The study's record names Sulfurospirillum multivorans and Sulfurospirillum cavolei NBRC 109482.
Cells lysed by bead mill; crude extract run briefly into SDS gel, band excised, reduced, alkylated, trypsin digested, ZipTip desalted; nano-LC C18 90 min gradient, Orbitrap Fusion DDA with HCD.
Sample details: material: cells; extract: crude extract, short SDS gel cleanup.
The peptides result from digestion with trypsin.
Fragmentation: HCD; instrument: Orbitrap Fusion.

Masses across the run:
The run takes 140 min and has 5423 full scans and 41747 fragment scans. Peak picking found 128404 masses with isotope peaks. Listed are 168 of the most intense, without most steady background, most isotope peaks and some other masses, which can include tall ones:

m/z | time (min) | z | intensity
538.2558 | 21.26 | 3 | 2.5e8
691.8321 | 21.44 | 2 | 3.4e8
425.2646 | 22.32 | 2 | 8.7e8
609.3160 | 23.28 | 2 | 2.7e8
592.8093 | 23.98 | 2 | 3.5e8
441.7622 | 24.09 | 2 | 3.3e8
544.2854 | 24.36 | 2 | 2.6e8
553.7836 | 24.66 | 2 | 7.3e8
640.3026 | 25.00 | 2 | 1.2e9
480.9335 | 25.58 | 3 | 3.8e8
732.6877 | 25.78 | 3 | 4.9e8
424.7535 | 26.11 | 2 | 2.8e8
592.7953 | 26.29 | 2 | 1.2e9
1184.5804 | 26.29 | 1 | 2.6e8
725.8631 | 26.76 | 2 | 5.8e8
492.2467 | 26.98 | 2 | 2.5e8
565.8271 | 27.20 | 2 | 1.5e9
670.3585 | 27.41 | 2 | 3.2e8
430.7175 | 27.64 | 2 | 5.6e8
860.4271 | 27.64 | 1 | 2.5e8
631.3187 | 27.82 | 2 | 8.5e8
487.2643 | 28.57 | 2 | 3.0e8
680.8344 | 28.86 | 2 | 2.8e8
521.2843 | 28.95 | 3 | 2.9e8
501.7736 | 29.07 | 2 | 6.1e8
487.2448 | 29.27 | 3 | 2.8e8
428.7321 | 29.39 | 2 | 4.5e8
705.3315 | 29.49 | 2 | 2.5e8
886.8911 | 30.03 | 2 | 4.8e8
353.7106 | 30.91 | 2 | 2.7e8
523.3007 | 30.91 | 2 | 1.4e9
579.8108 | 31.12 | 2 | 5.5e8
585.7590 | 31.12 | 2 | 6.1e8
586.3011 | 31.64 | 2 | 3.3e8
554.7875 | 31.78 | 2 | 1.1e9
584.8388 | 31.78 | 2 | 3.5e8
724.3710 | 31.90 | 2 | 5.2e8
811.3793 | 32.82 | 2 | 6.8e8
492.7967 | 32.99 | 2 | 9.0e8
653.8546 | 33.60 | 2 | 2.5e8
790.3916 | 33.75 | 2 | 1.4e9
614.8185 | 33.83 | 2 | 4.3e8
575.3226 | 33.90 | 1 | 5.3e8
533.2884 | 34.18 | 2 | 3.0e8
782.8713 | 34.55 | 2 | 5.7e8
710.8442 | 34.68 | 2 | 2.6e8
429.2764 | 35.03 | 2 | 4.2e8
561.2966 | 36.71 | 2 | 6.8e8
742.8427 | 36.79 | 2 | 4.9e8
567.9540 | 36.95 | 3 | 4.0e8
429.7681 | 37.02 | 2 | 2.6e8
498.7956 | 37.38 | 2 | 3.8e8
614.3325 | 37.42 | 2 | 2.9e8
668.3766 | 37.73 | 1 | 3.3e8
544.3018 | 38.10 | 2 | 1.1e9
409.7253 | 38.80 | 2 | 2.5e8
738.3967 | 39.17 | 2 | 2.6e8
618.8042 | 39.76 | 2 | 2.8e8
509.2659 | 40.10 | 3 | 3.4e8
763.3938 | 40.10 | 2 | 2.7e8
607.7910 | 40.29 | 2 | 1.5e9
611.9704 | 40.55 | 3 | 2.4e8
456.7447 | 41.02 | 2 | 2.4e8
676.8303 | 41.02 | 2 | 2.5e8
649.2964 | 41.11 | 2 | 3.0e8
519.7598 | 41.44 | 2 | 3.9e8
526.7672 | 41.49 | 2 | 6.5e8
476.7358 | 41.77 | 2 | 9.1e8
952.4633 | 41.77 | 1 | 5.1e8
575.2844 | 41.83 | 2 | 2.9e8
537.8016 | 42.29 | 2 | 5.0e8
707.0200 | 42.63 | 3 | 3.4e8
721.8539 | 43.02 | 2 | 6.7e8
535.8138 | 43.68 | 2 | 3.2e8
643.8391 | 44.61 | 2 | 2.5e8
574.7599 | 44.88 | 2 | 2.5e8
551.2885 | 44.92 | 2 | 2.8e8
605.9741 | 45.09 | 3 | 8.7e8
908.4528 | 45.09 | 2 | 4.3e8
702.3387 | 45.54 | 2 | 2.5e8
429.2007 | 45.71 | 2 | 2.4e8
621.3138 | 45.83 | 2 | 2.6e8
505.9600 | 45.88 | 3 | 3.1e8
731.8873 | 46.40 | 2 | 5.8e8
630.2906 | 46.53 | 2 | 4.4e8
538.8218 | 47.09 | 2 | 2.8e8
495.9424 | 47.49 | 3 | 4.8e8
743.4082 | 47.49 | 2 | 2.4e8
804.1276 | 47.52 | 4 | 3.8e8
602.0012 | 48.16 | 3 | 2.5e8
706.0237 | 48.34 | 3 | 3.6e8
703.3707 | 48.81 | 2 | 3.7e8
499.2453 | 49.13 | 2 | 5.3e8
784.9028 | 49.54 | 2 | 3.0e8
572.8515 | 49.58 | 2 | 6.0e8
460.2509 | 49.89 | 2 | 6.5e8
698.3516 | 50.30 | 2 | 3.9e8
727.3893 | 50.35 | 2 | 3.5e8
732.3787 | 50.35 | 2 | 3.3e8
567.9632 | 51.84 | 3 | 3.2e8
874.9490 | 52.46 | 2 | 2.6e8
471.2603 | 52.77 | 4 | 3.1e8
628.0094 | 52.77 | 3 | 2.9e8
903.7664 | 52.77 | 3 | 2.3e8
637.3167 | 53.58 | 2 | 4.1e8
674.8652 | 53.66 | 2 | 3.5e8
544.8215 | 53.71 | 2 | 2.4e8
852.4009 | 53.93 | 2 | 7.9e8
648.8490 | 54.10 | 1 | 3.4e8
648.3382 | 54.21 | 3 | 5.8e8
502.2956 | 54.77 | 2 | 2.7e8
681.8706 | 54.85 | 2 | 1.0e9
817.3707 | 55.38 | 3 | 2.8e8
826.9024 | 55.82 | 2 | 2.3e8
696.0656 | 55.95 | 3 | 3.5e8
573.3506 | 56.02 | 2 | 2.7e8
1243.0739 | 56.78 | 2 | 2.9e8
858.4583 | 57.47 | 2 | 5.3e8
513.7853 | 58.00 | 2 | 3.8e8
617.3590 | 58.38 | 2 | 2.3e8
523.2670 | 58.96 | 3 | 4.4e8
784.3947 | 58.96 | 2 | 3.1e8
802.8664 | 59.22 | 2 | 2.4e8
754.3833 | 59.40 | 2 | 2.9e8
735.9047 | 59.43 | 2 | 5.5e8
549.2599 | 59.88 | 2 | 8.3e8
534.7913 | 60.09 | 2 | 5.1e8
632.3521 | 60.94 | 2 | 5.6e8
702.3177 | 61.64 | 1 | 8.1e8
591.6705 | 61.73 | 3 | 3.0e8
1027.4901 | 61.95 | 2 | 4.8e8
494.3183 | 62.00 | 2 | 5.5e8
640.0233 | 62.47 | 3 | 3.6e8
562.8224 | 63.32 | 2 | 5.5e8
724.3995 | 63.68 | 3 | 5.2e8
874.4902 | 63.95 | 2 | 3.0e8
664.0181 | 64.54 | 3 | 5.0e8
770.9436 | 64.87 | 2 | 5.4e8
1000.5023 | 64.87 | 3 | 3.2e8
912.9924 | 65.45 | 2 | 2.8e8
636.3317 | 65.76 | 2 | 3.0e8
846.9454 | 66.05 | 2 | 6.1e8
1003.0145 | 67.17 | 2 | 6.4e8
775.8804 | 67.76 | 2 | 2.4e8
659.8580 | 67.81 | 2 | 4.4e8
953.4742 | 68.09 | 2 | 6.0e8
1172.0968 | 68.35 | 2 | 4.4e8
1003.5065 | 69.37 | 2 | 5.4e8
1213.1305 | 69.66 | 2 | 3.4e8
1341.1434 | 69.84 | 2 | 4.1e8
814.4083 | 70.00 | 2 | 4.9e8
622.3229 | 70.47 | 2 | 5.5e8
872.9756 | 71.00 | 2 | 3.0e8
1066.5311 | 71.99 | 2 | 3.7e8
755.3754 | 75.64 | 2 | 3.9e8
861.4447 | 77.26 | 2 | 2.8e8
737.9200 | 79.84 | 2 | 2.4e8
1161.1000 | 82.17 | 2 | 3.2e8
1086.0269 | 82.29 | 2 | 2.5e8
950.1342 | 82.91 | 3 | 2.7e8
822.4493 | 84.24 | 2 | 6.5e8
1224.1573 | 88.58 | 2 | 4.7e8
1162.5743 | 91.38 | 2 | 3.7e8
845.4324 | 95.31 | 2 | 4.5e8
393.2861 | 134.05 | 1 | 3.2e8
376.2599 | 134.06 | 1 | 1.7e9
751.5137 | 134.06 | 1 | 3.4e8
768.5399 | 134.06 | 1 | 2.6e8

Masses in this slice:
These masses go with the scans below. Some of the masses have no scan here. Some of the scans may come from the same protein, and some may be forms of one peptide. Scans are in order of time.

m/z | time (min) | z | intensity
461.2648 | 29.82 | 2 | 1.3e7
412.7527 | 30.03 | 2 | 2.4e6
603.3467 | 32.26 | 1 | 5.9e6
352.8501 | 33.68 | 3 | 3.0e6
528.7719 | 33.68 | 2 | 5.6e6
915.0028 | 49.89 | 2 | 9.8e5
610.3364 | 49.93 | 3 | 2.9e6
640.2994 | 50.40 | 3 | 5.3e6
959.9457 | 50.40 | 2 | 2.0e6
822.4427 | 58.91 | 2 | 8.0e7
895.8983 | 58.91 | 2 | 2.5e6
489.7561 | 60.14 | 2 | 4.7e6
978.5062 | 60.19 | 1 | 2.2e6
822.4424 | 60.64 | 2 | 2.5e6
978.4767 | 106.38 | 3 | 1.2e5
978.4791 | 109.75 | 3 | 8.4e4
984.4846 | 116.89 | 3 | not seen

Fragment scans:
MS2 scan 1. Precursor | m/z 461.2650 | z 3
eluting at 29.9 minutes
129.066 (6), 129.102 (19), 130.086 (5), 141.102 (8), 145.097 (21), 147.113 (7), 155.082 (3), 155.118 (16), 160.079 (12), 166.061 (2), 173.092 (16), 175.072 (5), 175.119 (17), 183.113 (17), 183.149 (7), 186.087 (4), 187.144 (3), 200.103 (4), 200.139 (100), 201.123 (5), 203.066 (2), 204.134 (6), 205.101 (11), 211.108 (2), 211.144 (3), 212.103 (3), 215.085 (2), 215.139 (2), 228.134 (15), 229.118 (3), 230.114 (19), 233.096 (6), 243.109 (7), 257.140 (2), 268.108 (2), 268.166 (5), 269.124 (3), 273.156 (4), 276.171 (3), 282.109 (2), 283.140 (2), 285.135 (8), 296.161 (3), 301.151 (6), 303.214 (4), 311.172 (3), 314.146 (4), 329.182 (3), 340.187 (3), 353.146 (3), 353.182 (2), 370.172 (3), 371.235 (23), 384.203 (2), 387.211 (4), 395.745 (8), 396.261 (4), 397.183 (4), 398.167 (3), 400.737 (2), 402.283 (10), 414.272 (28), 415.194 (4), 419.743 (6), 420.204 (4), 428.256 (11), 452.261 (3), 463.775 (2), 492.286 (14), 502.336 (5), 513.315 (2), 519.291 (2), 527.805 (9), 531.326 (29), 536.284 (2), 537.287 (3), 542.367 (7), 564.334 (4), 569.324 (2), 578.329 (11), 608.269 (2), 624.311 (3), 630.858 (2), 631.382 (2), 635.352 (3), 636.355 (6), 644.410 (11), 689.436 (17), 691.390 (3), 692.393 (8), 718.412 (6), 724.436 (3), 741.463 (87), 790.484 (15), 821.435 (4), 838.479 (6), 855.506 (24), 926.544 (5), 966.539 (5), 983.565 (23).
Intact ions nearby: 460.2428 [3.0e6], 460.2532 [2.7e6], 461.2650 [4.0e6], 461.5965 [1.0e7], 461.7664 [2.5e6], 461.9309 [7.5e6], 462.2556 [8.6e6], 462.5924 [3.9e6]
Candidates, best first: no reliable match
Some peaks fit a peptide that may have been co-isolated: NITAGANPIEVKR/3 at m/z 461.60, with y1 175.119, b2 228.134, y2 303.214, b3 329.182, y3 402.283, y4 531.326, y5 644.410, y6 741.463, y7 855.506, y8 926.544, y9 983.565

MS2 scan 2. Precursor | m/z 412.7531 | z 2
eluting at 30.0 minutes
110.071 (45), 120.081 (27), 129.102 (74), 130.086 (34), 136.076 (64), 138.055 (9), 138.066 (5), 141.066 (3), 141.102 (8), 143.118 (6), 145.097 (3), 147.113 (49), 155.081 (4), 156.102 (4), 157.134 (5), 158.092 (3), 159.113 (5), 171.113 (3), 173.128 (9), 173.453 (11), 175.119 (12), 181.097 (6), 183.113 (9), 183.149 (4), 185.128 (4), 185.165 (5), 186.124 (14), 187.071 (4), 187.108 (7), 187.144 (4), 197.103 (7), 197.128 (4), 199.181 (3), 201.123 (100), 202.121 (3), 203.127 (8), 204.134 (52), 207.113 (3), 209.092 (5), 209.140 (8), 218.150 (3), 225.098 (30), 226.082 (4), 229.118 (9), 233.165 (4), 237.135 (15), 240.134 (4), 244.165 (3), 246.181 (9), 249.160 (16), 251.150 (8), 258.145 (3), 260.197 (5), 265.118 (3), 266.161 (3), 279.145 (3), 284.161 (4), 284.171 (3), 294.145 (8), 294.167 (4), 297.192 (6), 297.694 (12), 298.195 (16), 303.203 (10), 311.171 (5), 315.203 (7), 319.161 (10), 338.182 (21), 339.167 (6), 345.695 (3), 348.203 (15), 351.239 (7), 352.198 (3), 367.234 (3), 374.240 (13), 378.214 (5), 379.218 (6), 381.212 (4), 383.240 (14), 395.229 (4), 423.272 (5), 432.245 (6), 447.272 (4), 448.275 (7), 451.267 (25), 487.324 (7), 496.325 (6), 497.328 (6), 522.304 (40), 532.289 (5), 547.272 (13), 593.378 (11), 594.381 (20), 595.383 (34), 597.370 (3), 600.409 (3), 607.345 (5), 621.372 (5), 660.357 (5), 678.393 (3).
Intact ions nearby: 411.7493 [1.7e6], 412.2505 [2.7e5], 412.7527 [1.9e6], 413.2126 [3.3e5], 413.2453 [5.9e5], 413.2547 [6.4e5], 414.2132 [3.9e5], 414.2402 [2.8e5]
Candidates, best first: no peptide assigned

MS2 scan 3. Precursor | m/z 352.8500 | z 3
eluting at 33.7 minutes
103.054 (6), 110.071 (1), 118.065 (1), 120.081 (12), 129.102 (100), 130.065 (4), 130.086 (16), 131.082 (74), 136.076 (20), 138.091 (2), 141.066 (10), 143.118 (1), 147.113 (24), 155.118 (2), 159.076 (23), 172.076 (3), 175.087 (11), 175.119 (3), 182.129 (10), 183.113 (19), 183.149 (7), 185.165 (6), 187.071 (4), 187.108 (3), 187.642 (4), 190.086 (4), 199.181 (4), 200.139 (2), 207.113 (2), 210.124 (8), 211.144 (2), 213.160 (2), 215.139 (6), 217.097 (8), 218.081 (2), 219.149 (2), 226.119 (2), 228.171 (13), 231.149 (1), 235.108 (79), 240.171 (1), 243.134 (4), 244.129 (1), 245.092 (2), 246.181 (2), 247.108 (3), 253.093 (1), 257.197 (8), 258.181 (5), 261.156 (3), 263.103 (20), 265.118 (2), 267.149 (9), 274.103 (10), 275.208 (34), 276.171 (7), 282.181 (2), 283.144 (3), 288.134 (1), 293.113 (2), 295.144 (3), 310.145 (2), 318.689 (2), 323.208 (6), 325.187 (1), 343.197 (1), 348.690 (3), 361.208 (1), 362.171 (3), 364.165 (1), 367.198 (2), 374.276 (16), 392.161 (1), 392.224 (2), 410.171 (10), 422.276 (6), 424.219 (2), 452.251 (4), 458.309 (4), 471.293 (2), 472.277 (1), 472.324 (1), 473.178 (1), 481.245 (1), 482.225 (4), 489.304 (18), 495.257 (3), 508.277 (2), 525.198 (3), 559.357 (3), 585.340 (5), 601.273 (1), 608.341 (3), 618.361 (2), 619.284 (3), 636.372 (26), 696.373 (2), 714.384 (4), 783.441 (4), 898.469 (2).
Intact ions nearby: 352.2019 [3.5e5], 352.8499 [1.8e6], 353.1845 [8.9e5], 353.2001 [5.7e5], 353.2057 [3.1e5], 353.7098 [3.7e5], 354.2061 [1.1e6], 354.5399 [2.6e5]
Candidates, best first: {"SADFFDVKK": "almost certain"}
Annotated peaks:
129.102 → y1-18
131.082 → a2
275.208 → y2
636.372 → y5
147.113 → y1
159.076 → b2
489.304 → y4
374.276 → y3
130.086 → y1-17
120.081 → imm F
274.103 → b3
410.171 → int(DFF)
141.066 → b2-18
257.197 → y2-18
258.181 → y2-17
187.642 → y3^2
783.441 → y6
362.171 → int(FDV)
525.198 → int(DFFD)
392.224 → y6^2
898.469 → y7
318.689 → y5^2
618.361 → y5-18
471.293 → y4-18
472.277 → y4-17
343.197 → int(DVK)

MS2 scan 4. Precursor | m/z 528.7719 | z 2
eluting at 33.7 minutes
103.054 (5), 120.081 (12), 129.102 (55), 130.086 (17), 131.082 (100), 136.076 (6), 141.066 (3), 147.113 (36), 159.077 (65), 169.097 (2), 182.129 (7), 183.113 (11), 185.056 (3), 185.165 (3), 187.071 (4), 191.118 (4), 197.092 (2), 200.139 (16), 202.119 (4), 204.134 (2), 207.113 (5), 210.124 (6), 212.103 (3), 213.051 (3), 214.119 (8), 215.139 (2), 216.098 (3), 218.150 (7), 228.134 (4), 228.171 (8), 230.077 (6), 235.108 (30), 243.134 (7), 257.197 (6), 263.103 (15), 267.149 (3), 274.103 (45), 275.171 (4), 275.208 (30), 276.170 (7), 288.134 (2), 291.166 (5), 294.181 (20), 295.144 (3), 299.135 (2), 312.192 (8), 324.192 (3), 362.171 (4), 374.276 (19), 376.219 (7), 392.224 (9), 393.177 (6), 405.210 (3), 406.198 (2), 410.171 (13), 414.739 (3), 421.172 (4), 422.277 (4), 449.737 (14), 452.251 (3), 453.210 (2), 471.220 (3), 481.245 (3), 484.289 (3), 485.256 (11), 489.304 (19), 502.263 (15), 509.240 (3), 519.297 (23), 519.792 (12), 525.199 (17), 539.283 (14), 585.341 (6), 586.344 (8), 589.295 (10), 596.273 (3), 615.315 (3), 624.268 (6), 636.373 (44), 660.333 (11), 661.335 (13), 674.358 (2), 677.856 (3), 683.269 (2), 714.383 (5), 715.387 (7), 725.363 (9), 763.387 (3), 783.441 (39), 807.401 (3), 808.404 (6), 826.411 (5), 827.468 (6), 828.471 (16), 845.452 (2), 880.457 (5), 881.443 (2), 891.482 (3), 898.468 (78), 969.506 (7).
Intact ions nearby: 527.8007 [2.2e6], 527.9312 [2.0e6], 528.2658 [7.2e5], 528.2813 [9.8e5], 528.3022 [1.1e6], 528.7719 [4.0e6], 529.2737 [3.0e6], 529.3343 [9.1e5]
The same neutral mass as scan 3, in a different charge state and at about the same time. Shared peaks include that scan's y1, y2, y3, y4, y5, y6, y6^2 and y7.
Candidates, best first: {"SADFFDVKK": "almost certain"}
Annotated peaks:
131.082 → a2
898.468 → y7
159.077 → b2
129.102 → y1-18
274.103 → b3
636.373 → y5
783.441 → y6
147.113 → y1
275.208 → y2
235.108 → int(DF-28)
489.304 → y4
374.276 → y3
525.199 → int(DFFD)
130.086 → y1-17
263.103 → int(DF)
449.737 → y7^2
410.171 → int(DFF)
120.081 → imm F
485.256 → y8^2
392.224 → y6^2
228.171 → int(VK)
969.506 → y8
257.197 → y2-18
393.177 → a4
880.457 → y7-18
421.172 → b4
362.171 → int(FDV)
187.071 → int(AD)
509.240 → int(FFDV)
267.149 → int(FF-28)
141.066 → b2-18
295.144 → int(FF)
683.269 → b6
881.443 → y7-17

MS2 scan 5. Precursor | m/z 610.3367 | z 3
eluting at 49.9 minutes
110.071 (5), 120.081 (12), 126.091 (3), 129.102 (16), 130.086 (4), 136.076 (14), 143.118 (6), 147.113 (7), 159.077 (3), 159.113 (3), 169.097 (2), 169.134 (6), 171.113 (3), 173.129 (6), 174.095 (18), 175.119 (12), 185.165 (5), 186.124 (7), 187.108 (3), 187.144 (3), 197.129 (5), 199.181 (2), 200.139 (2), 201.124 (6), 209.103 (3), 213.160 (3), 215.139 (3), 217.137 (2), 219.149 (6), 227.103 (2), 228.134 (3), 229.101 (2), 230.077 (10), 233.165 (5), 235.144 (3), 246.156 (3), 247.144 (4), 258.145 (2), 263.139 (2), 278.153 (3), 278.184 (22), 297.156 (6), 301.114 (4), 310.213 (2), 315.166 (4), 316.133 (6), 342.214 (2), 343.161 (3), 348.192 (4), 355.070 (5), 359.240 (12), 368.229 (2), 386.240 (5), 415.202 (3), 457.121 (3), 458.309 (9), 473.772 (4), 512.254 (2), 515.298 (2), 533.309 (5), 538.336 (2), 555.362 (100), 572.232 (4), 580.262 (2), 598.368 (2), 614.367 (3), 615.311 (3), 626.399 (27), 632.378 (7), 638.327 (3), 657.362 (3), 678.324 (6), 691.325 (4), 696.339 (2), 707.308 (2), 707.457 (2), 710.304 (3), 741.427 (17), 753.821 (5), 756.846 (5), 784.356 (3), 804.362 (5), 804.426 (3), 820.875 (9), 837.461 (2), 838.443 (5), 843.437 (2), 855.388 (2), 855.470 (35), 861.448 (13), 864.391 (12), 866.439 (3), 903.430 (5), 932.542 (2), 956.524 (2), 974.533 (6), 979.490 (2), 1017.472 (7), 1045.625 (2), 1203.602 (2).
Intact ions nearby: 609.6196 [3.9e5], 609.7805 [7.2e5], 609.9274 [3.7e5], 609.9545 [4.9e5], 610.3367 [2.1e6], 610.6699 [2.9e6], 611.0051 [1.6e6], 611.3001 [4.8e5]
Candidates, best first: {"GKTVFVGDGINDAPVLAR": "almost certain"}
Annotated peaks:
555.362 → y5
855.470 → y8
626.399 → y6
278.184 → y5^2
741.427 → y7
861.448 → b9
120.081 → imm F
359.240 → y3
175.119 → y1
230.077 → int(ND)
458.309 → y4
632.378 → b6
186.124 → b2
201.124 → int(TV)
173.129 → int(TV-28)
219.149 → int(VF-28)
974.533 → b10
143.118 → int(GI-28)
169.134 → int(PV-28)
197.129 → int(PV)
185.165 → int(VL-28)
386.240 → b4
838.443 → y8-17
533.309 → b5
301.114 → int(NDA)
247.144 → int(VF)
348.192 → int(TVF)
246.156 → y2
213.160 → int(VL)
343.161 → int(IND)
614.367 → b6-18
228.134 → int(IN)
171.113 → int(GI)
804.426 → b8
538.336 → y5-17
515.298 → b5-18
843.437 → b9-18
200.139 → int(IN-28)
837.461 → y8-18
368.229 → b4-18
342.214 → y3-17
956.524 → b10-18
169.097 → b2-17
1203.602 → b12
310.213 → int(PVL)

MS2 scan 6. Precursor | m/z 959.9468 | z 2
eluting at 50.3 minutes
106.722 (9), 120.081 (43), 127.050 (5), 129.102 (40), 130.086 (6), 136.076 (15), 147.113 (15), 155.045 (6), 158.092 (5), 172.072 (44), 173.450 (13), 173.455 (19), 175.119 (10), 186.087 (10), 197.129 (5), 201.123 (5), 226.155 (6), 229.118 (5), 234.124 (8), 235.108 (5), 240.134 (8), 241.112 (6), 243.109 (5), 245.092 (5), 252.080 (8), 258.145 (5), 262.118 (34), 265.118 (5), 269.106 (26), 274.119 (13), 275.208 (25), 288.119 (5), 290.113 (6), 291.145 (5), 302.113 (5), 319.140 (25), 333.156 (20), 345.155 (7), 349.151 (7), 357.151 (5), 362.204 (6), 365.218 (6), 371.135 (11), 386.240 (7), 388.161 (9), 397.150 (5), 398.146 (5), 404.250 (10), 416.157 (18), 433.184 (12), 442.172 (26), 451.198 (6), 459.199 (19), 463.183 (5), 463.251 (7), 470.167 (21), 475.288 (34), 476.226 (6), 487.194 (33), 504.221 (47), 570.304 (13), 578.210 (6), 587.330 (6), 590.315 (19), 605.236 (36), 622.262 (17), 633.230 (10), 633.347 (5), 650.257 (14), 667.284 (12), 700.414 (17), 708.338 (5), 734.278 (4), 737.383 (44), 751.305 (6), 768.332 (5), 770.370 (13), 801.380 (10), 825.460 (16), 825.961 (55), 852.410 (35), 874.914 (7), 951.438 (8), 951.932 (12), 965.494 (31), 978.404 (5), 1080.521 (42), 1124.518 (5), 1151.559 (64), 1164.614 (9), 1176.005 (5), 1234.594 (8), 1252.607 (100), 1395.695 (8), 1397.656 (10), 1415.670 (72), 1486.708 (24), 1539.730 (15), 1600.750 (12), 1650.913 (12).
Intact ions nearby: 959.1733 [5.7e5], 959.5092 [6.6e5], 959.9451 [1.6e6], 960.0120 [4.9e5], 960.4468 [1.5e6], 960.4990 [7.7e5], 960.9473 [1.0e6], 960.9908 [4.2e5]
Candidates, best first: {"GNFNAYTADIDFDAEKK": "almost certain"}
Annotated peaks:
1252.607 → y11
1415.670 → y12
1151.559 → y10
504.221 → b5
737.383 → y6
172.072 → b2
120.081 → imm F
1080.521 → y9
129.102 → y1-18
852.410 → y7
262.118 → int(NF)
475.288 → y4
487.194 → b5-17
965.494 → y8
275.208 → y2
319.140 → b3
1486.708 → y13
333.156 → int(FNA)
590.315 → y5
416.157 → b4-17
147.113 → y1
136.076 → imm Y
650.257 → b6-17
667.284 → b6
1600.750 → y14
951.932 → parent-17^2 isotope
433.184 → b4
186.087 → int(NA)
1397.656 → y12-18
404.250 → y3
951.438 → parent-17^2
1234.594 → y11-18
240.134 → int(EK-18)
234.124 → int(NF-28)
349.151 → int(NAY)
386.240 → y3-18
476.226 → a5
130.086 → y1-17
155.045 → b2-17
751.305 → b7-17
201.123 → int(DI-28)
291.145 → a3
768.332 → b7
235.108 → int(AY)
288.119 → int(TAD)
158.092 → int(NA-28)
463.183 → int(FDAE)
229.118 → int(DI)
302.113 → b3-17
708.338 → y12^2
265.118 → int(YT)
258.145 → int(EK)

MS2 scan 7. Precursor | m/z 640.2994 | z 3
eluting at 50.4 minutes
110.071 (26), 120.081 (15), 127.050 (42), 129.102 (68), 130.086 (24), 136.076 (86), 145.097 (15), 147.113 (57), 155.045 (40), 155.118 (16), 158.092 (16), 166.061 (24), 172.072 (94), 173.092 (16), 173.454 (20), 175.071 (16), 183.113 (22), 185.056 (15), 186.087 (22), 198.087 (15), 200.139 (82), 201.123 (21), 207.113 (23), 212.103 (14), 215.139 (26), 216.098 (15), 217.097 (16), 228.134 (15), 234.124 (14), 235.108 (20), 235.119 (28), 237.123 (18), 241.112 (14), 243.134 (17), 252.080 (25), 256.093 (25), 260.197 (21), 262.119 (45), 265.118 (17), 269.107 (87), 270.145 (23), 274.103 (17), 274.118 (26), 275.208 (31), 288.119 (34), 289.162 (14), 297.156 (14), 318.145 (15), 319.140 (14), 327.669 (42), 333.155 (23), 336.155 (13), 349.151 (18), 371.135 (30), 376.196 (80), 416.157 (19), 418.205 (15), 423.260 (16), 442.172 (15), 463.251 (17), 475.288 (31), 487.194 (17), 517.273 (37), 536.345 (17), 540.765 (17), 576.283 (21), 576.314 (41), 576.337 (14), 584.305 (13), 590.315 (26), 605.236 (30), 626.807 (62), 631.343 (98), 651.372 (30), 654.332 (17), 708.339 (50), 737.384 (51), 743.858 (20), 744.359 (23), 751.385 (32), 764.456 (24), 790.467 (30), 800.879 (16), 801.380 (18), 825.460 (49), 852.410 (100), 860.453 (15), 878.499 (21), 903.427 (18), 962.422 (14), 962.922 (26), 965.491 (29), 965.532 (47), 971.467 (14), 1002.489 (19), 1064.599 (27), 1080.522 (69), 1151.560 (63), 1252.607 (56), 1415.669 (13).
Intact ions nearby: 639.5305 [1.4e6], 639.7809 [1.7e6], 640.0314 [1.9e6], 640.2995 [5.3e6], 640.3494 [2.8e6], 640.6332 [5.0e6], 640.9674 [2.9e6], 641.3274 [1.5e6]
Same neutral mass as scan 6, at another charge and at about the same time. The peaks in common include that scan's y6, y7, y8, y9, y10, y11, y12 and y12^2.
Candidates, best first: {"GNFNAYTADIDFDAEKK": "almost certain"}
Annotated peaks:
852.410 → y7
172.072 → b2
136.076 → imm Y
1080.522 → y9
129.102 → y1-18
1151.560 → y10
626.807 → y11^2
147.113 → y1
1252.607 → y11
737.384 → y6
708.339 → y12^2
155.045 → b2-17
288.119 → int(TAD)
275.208 → y2
475.288 → y4
965.491 → y8
590.315 → y5
130.086 → y1-17
333.155 → int(FNA)
744.359 → y13^2 isotope
576.283 → y10^2
743.858 → y13^2
416.157 → b4-17
801.380 → y14^2 isotope
349.151 → int(NAY)
487.194 → b5-17
540.765 → y9^2
800.879 → y14^2
120.081 → imm F
318.145 → int(AYT-18)
319.140 → b3
336.155 → int(AYT)
1415.669 → y12
Probably mixed in: SSLFNTDRIDHLYQDPHVENR/4 at m/z 639.81, with b2 175.071, y2 289.162, y3 418.205, y4 517.273, y5 654.332, y6 751.385

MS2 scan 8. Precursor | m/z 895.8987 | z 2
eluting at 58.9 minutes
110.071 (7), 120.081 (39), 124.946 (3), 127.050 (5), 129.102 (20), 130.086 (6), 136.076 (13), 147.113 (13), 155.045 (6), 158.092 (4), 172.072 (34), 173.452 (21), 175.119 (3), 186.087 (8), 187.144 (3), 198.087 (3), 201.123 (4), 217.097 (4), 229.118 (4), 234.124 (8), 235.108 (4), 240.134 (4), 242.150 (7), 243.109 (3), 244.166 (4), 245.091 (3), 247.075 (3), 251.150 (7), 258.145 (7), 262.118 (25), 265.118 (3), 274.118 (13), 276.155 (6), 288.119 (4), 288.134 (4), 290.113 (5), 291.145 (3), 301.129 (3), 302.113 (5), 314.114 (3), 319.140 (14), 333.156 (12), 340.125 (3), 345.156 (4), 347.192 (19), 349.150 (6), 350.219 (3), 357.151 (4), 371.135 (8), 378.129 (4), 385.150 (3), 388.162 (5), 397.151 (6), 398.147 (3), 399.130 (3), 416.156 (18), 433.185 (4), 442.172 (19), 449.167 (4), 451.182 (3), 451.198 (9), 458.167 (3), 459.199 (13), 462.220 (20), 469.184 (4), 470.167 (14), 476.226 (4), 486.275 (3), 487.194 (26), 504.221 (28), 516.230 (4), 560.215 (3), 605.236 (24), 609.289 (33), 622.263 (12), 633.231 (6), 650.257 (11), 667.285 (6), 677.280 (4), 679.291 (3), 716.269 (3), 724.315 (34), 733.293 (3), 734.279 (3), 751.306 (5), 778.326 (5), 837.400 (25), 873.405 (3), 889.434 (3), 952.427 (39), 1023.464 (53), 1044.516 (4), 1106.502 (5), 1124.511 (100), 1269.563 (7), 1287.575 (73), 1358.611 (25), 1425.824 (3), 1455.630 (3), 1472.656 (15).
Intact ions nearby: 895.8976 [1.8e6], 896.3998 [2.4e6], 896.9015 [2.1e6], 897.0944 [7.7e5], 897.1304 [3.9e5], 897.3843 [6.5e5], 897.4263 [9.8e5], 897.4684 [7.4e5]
Against scan 7, the neutral mass is about 128.09 Da lighter. The peaks in common include scan 7's b2, b3 and y1. Shifted by that mass: that scan's y4 to 347.192 (y3 here), y5 to 462.220 (y4 here), y6 to 609.289 (y5 here), y7 to 724.315 (y6 here), y8 to 837.400 (y7 here).
Candidates, best first: {"GNFNAYTADIDFDAEK": "almost certain"}
Annotated peaks:
1124.511 → y10
1287.575 → y11
1023.464 → y9
120.081 → imm F
952.427 → y8
172.072 → b2
724.315 → y6
609.289 → y5
504.221 → b5
487.194 → b5-17
837.400 → y7
262.118 → int(NF)
1358.611 → y12
129.102 → y1-18
462.220 → y4
347.192 → y3
416.156 → b4-17
1472.656 → y13
319.140 → b3
147.113 → y1
136.076 → imm Y
333.156 → int(FNA)
650.257 → b6-17
186.087 → int(NA)
234.124 → int(NF-28)
1269.563 → y11-18
258.145 → y2-18
130.086 → y1-17
155.045 → b2-17
276.155 → y2
667.285 → b6
349.150 → int(NAY)
751.306 → b7-17
302.113 → b3-17
1106.502 → y10-18
449.167 → int(DFDA)
288.119 → int(TAD)
158.092 → int(NA-28)
433.185 → b4
229.118 → int(DI)
378.129 → int(DFD)
476.226 → a5
235.108 → int(AY)
201.123 → int(DI-28)
301.129 → b3-18
1455.630 → y13-17
451.182 → int(YTAD)
265.118 → int(YT)
291.145 → a3

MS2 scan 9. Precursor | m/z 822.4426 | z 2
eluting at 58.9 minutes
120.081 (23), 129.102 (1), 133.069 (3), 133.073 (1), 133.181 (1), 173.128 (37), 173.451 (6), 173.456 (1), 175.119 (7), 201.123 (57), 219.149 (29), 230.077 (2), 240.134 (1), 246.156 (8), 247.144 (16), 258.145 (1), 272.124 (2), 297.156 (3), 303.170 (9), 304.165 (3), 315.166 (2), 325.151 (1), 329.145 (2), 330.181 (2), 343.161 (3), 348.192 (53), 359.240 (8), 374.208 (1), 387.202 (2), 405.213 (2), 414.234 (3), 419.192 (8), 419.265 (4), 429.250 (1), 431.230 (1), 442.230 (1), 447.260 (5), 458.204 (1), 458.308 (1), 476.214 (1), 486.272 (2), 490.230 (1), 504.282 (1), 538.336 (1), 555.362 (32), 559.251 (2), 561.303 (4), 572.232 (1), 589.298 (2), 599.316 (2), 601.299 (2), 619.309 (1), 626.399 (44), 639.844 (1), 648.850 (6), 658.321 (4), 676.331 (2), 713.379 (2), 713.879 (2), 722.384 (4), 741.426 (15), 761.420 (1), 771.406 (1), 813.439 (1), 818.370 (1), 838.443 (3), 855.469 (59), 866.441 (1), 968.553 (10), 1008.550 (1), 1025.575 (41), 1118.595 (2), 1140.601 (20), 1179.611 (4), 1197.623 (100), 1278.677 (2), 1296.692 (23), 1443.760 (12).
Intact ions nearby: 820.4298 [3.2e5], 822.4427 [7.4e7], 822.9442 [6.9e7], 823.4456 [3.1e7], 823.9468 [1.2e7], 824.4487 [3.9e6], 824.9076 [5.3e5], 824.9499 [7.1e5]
Compared with scan 5, this peptide measures about 185.12 Da lighter. The peaks in common include that scan's y1, y2, y3, y4, y5, y6, y7 and y8. Moved by the same mass: scan 5's b4 to 201.123 (b2 here), b5 to 348.192 (b3 here), b6 to 447.260 (b4 here), b8 to 619.309 (b6 here), b9 to 676.331 (b7 here).
Candidates, best first: {"TVFVGDGINDAPVLAR": "almost certain"}
Annotated peaks:
1197.623 → y12
855.469 → y8
201.123 → b2
348.192 → b3
626.399 → y6
1025.575 → y10
173.128 → a2
555.362 → y5
219.149 → int(VF-28)
1296.692 → y13
120.081 → imm F
1140.601 → y11
247.144 → int(VF)
741.426 → y7
1443.760 → y14
968.553 → y9
419.192 → int(FVGD)
359.240 → y3
246.156 → y2
175.119 → y1
648.850 → y13^2
447.260 → b4
1179.611 → y12-18
722.384 → y14^2
658.321 → b7-18
419.265 → a4
304.165 → int(FVG)
343.161 → int(IND)
838.443 → y8-17
486.272 → b5-18
272.124 → int(VGD)
676.331 → b7
330.181 → b3-18
713.879 → y14-18^2 isotope
599.316 → y12^2
329.145 → int(VGDG)
230.077 → int(ND)
601.299 → b6-18
713.379 → y14-18^2
1278.677 → y13-18
619.309 → b6
458.308 → y4
504.282 → b5
538.336 → y5-17
639.844 → y13-18^2
771.406 → b8-18
429.250 → b4-18
813.439 → parent-18^2
1008.550 → y10-17

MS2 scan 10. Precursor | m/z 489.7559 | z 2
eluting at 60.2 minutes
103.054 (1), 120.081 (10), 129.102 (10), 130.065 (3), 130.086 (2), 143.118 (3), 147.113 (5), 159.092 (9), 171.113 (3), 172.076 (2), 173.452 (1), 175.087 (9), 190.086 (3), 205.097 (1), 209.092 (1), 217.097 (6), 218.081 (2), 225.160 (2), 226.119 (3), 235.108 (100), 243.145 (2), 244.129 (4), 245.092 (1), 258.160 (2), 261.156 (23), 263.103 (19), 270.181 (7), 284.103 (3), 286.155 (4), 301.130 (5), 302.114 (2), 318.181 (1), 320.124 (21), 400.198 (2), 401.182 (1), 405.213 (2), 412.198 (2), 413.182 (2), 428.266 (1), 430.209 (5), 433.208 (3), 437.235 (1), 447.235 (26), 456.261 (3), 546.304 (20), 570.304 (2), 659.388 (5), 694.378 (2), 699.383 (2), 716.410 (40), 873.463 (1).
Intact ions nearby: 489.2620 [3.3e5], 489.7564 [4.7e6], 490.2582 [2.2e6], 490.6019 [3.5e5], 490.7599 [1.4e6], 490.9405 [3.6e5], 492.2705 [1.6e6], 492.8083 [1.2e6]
Candidates, best first: {"DFGLVWNK": "almost certain"}
Annotated peaks:
235.108 → a2
716.410 → y6
447.235 → y3
261.156 → y2
320.124 → b3
546.304 → y4
263.103 → b2
120.081 → imm F
129.102 → y1-18
159.092 → imm W
270.181 → int(GLV)
147.113 → y1
430.209 → y3-17
659.388 → y5
301.130 → int(WN)
286.155 → int(VW)
244.129 → y2-17
171.113 → int(GL)
456.261 → int(GLVW)
143.118 → int(GL-28)
433.208 → b4
405.213 → a4
699.383 → y6-17
130.086 → y1-17
302.114 → b3-18
400.198 → int(VWN)
243.145 → y2-18
258.160 → int(VW-28)
205.097 → int(FG)
245.092 → b2-18
318.181 → int(FGL)

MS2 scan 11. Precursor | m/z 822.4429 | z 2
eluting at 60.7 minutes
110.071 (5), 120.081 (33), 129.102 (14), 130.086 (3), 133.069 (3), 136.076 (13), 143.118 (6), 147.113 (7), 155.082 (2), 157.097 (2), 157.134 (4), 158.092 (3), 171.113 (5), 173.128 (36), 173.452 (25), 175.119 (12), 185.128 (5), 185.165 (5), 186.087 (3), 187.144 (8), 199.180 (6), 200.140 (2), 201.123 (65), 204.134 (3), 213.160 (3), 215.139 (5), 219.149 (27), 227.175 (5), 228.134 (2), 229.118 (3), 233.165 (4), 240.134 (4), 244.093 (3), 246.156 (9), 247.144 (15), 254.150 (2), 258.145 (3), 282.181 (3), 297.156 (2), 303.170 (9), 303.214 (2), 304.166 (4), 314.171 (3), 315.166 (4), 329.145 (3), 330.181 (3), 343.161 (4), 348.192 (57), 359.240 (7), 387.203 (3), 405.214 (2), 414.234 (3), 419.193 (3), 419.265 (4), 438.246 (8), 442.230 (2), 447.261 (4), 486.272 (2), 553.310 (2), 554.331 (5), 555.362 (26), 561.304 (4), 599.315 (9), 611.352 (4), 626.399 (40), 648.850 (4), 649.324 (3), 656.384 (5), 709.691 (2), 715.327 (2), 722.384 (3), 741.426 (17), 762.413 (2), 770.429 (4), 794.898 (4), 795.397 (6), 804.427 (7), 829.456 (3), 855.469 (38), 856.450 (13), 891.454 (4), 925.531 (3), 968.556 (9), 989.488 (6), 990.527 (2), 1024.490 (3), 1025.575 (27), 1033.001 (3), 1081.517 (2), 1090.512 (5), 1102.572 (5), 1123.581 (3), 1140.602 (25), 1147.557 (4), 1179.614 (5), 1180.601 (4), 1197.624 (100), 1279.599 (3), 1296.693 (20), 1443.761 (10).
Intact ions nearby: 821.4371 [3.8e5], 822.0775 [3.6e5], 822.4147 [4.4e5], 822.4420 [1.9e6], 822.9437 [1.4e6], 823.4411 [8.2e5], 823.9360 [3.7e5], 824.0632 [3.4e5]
The same precursor as scan 9, but 2 min later. Shared peaks include scan 9's y10, y11, y12, y12^2, y13, y13^2, y14 and y14^2.
Candidates, best first: {"TVFVGDGINDAPVLAR": "almost certain"}
Annotated peaks:
1197.624 → y12
201.123 → b2
348.192 → b3
626.399 → y6
855.469 → y8
173.128 → a2
120.081 → imm F
1025.575 → y10
219.149 → int(VF-28)
555.362 → y5
1140.602 → y11
1296.693 → y13
741.426 → y7
247.144 → int(VF)
129.102 → int(VG-28)
175.119 → y1
1443.761 → y14
599.315 → y12^2
246.156 → y2
968.556 → y9
359.240 → y3
143.118 → int(GI-28)
185.165 → int(VL-28)
185.128 → int(LA)
171.113 → int(GI)
1179.614 → y12-18
1180.601 → y12-17
157.134 → int(LA-28)
304.166 → int(FVG)
447.261 → b4
419.265 → a4
648.850 → y13^2
343.161 → int(IND)
722.384 → y14^2
330.181 → b3-18
213.160 → int(VL)
158.092 → y1-17
329.145 → int(VGDG)
1123.581 → y11-17
419.193 → int(FVGD)
228.134 → int(IN)
157.097 → int(VG)
486.272 → b5-18
200.140 → int(IN-28)

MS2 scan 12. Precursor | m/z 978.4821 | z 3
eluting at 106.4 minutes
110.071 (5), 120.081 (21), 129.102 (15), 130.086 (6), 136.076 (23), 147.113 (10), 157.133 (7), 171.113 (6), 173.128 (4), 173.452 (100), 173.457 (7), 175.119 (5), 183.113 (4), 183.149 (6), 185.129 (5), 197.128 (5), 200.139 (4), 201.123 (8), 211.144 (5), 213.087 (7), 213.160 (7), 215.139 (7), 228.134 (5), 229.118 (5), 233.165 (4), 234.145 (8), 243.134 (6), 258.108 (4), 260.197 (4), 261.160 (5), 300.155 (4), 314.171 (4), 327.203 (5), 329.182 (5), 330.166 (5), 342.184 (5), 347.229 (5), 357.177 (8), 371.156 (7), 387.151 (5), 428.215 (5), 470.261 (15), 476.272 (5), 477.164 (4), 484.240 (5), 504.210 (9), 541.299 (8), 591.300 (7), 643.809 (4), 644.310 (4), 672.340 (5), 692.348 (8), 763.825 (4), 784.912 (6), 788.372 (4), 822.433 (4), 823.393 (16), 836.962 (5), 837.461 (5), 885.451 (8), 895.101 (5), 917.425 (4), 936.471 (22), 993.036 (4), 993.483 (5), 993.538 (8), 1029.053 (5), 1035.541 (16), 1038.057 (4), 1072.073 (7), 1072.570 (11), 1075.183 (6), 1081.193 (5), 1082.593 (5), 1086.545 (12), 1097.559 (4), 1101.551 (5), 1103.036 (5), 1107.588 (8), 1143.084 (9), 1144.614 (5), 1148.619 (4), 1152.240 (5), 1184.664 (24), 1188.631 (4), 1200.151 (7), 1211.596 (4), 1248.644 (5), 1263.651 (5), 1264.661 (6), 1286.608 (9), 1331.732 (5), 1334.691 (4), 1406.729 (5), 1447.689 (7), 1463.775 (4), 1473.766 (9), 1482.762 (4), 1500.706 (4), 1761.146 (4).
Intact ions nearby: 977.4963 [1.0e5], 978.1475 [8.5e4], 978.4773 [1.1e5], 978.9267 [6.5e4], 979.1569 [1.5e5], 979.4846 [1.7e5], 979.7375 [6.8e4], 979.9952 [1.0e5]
Candidates, best first: {"ADIGIAMGGVGSDAAIEAADIVIMTDEISK": "highly likely"}
Annotated peaks:
936.471 → y8
823.393 → y7
1035.541 → y9
129.102 → y1-18
470.261 → b5
147.113 → y1
1286.608 → b15
885.451 → b10
692.348 → y6
234.145 → y2
541.299 → b6
357.177 → b4
591.300 → y5
1264.661 → y11 isotope
130.086 → y1-17
347.229 → y3
476.272 → y4
672.340 → b7
329.182 → a4
1263.651 → y11
330.166 → int(EIS)
387.151 → int(EAAD)
258.108 → int(DAA)
477.164 → int(MTDE)
1148.619 → y10
300.155 → b3
314.171 → int(AIE)
1334.691 → y12

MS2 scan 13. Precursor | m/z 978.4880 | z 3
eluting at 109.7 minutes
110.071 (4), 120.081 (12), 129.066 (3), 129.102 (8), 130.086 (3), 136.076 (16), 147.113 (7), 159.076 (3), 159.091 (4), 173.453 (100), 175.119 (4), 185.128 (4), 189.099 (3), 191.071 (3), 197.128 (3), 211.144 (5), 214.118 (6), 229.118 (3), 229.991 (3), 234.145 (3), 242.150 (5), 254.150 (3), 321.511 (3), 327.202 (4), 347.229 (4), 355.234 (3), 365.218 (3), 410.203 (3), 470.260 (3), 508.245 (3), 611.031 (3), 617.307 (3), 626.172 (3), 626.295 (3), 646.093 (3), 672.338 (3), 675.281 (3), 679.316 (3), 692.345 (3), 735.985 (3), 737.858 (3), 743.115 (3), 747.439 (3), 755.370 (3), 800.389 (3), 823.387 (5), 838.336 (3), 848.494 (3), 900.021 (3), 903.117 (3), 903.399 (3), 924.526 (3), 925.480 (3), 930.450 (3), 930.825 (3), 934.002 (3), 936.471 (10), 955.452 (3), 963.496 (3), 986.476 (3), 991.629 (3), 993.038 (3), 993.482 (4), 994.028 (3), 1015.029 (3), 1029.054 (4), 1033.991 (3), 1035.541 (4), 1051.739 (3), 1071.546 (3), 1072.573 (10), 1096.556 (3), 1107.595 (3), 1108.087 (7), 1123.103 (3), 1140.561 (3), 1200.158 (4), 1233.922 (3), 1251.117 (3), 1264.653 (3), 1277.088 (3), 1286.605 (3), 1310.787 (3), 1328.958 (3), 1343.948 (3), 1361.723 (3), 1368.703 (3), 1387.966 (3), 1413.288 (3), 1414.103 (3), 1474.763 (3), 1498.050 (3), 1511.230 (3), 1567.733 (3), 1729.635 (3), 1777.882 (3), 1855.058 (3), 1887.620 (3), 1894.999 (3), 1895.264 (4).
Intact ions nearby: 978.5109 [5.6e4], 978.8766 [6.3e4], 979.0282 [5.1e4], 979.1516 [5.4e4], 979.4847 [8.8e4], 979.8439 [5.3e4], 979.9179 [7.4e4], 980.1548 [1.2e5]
Same precursor as scan 12, but 3 min later. Recurring here: scan 12's b15, y1, y2, y3, y6, y7, y8 and y9.
Candidates, best first: {"ADIGIAMGGVGSDAAIEAADIVIMTDEISK": "highly likely"}
Annotated peaks:
936.471 → y8
129.102 → y1-18
147.113 → y1
823.387 → y7
347.229 → y3
1035.541 → y9
470.260 → b5
1286.605 → b15
130.086 → y1-17
234.145 → y2
672.338 → b7
692.345 → y6
159.076 → a2

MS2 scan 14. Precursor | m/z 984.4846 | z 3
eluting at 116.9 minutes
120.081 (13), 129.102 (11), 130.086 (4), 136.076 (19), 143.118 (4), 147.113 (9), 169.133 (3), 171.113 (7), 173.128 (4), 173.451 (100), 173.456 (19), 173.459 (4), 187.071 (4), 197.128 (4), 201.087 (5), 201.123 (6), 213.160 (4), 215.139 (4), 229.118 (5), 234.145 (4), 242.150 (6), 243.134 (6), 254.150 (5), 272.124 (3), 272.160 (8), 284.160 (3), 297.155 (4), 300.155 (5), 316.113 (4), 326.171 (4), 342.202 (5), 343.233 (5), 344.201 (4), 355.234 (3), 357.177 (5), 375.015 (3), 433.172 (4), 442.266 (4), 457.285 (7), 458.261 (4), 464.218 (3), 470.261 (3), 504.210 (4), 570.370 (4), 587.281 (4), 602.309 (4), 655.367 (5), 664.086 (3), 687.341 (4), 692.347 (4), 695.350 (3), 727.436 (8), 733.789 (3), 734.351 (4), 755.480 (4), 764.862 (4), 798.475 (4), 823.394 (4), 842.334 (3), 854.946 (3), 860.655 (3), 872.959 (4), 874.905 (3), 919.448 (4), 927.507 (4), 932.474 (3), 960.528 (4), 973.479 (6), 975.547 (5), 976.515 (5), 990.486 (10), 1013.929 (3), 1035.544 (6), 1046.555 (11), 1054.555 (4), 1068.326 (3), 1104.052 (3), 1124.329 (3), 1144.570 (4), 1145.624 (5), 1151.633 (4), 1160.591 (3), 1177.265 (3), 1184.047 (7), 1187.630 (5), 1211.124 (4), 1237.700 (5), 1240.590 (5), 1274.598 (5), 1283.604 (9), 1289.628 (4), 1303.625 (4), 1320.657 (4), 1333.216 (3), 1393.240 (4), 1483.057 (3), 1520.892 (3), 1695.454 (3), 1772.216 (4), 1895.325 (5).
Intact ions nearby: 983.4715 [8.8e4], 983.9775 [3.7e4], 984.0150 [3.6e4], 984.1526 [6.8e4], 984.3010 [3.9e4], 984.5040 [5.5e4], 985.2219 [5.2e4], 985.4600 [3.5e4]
Candidates, best first: {"ADIGIAM(ox)GGVGSDAAIEAADIVIMTDEISK picked at isotope +2": "highly likely"}
Annotated peaks:
129.102 → y1-18
147.113 → y1
272.160 → a3
1035.544 → y9
357.177 → b4
300.155 → b3
1240.590 → y25^2
442.266 → a5
823.394 → y7
692.347 → y6
187.071 → b2
458.261 → y4-18
919.448 → y8-17
130.086 → y1-17
234.145 → y2
470.261 → b5

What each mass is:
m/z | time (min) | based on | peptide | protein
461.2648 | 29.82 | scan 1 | not assigned | -
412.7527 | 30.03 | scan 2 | not assigned | -
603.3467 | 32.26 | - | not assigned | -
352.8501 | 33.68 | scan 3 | SADFFDVKK | YceI family protein (A0AA86ANR5)
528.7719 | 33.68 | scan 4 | SADFFDVKK | YceI family protein (A0AA86ANR5)
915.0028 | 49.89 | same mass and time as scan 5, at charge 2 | GKTVFVGDGINDAPVLAR | P-type Zn(2+) transporter (A0AA86E1Y7)
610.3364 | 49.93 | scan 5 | GKTVFVGDGINDAPVLAR | P-type Zn(2+) transporter (A0AA86E1Y7)
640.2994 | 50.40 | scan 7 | GNFNAYTADIDFDAEKK | YceI family protein (A0AA86ANR5)
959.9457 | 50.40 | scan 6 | GNFNAYTADIDFDAEKK | YceI family protein (A0AA86ANR5)
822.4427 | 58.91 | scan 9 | TVFVGDGINDAPVLAR | P-type Zn(2+) transporter (A0AA86E1Y7)
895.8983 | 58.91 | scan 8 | GNFNAYTADIDFDAEK | YceI family protein (A0AA86ANR5)
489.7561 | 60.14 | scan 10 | DFGLVWNK | YceI family protein (A0AA86ANR5)
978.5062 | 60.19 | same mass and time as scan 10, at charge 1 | DFGLVWNK | YceI family protein (A0AA86ANR5)
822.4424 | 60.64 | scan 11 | TVFVGDGINDAPVLAR | P-type Zn(2+) transporter (A0AA86E1Y7)
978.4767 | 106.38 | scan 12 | ADIGIAMGGVGSDAAIEAADIVIMTDEISK | P-type Zn(2+) transporter (A0AA86E1Y7)
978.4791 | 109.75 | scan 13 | ADIGIAMGGVGSDAAIEAADIVIMTDEISK | P-type Zn(2+) transporter (A0AA86E1Y7)
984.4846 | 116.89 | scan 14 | ADIGIAM(ox)GGVGSDAAIEAADIVIMTDEISK picked at isotope +2 | P-type Zn(2+) transporter (A0AA86E1Y7)

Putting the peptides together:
- Scans 3, 4, 6, 7, 8 and 10: 4 peptides of YceI family protein (SMUL_2408, A0AA86ANR5). These scans cover residues 46-62, 89-97 and 157-164 of its 188 residues.
- Scans 5, 9, 11, 12, 13 and 14: 3 peptides of P-type Zn(2+) transporter (SMUL_1016, A0AA86E1Y7). These scans cover residues 551-598 of its 663 residues.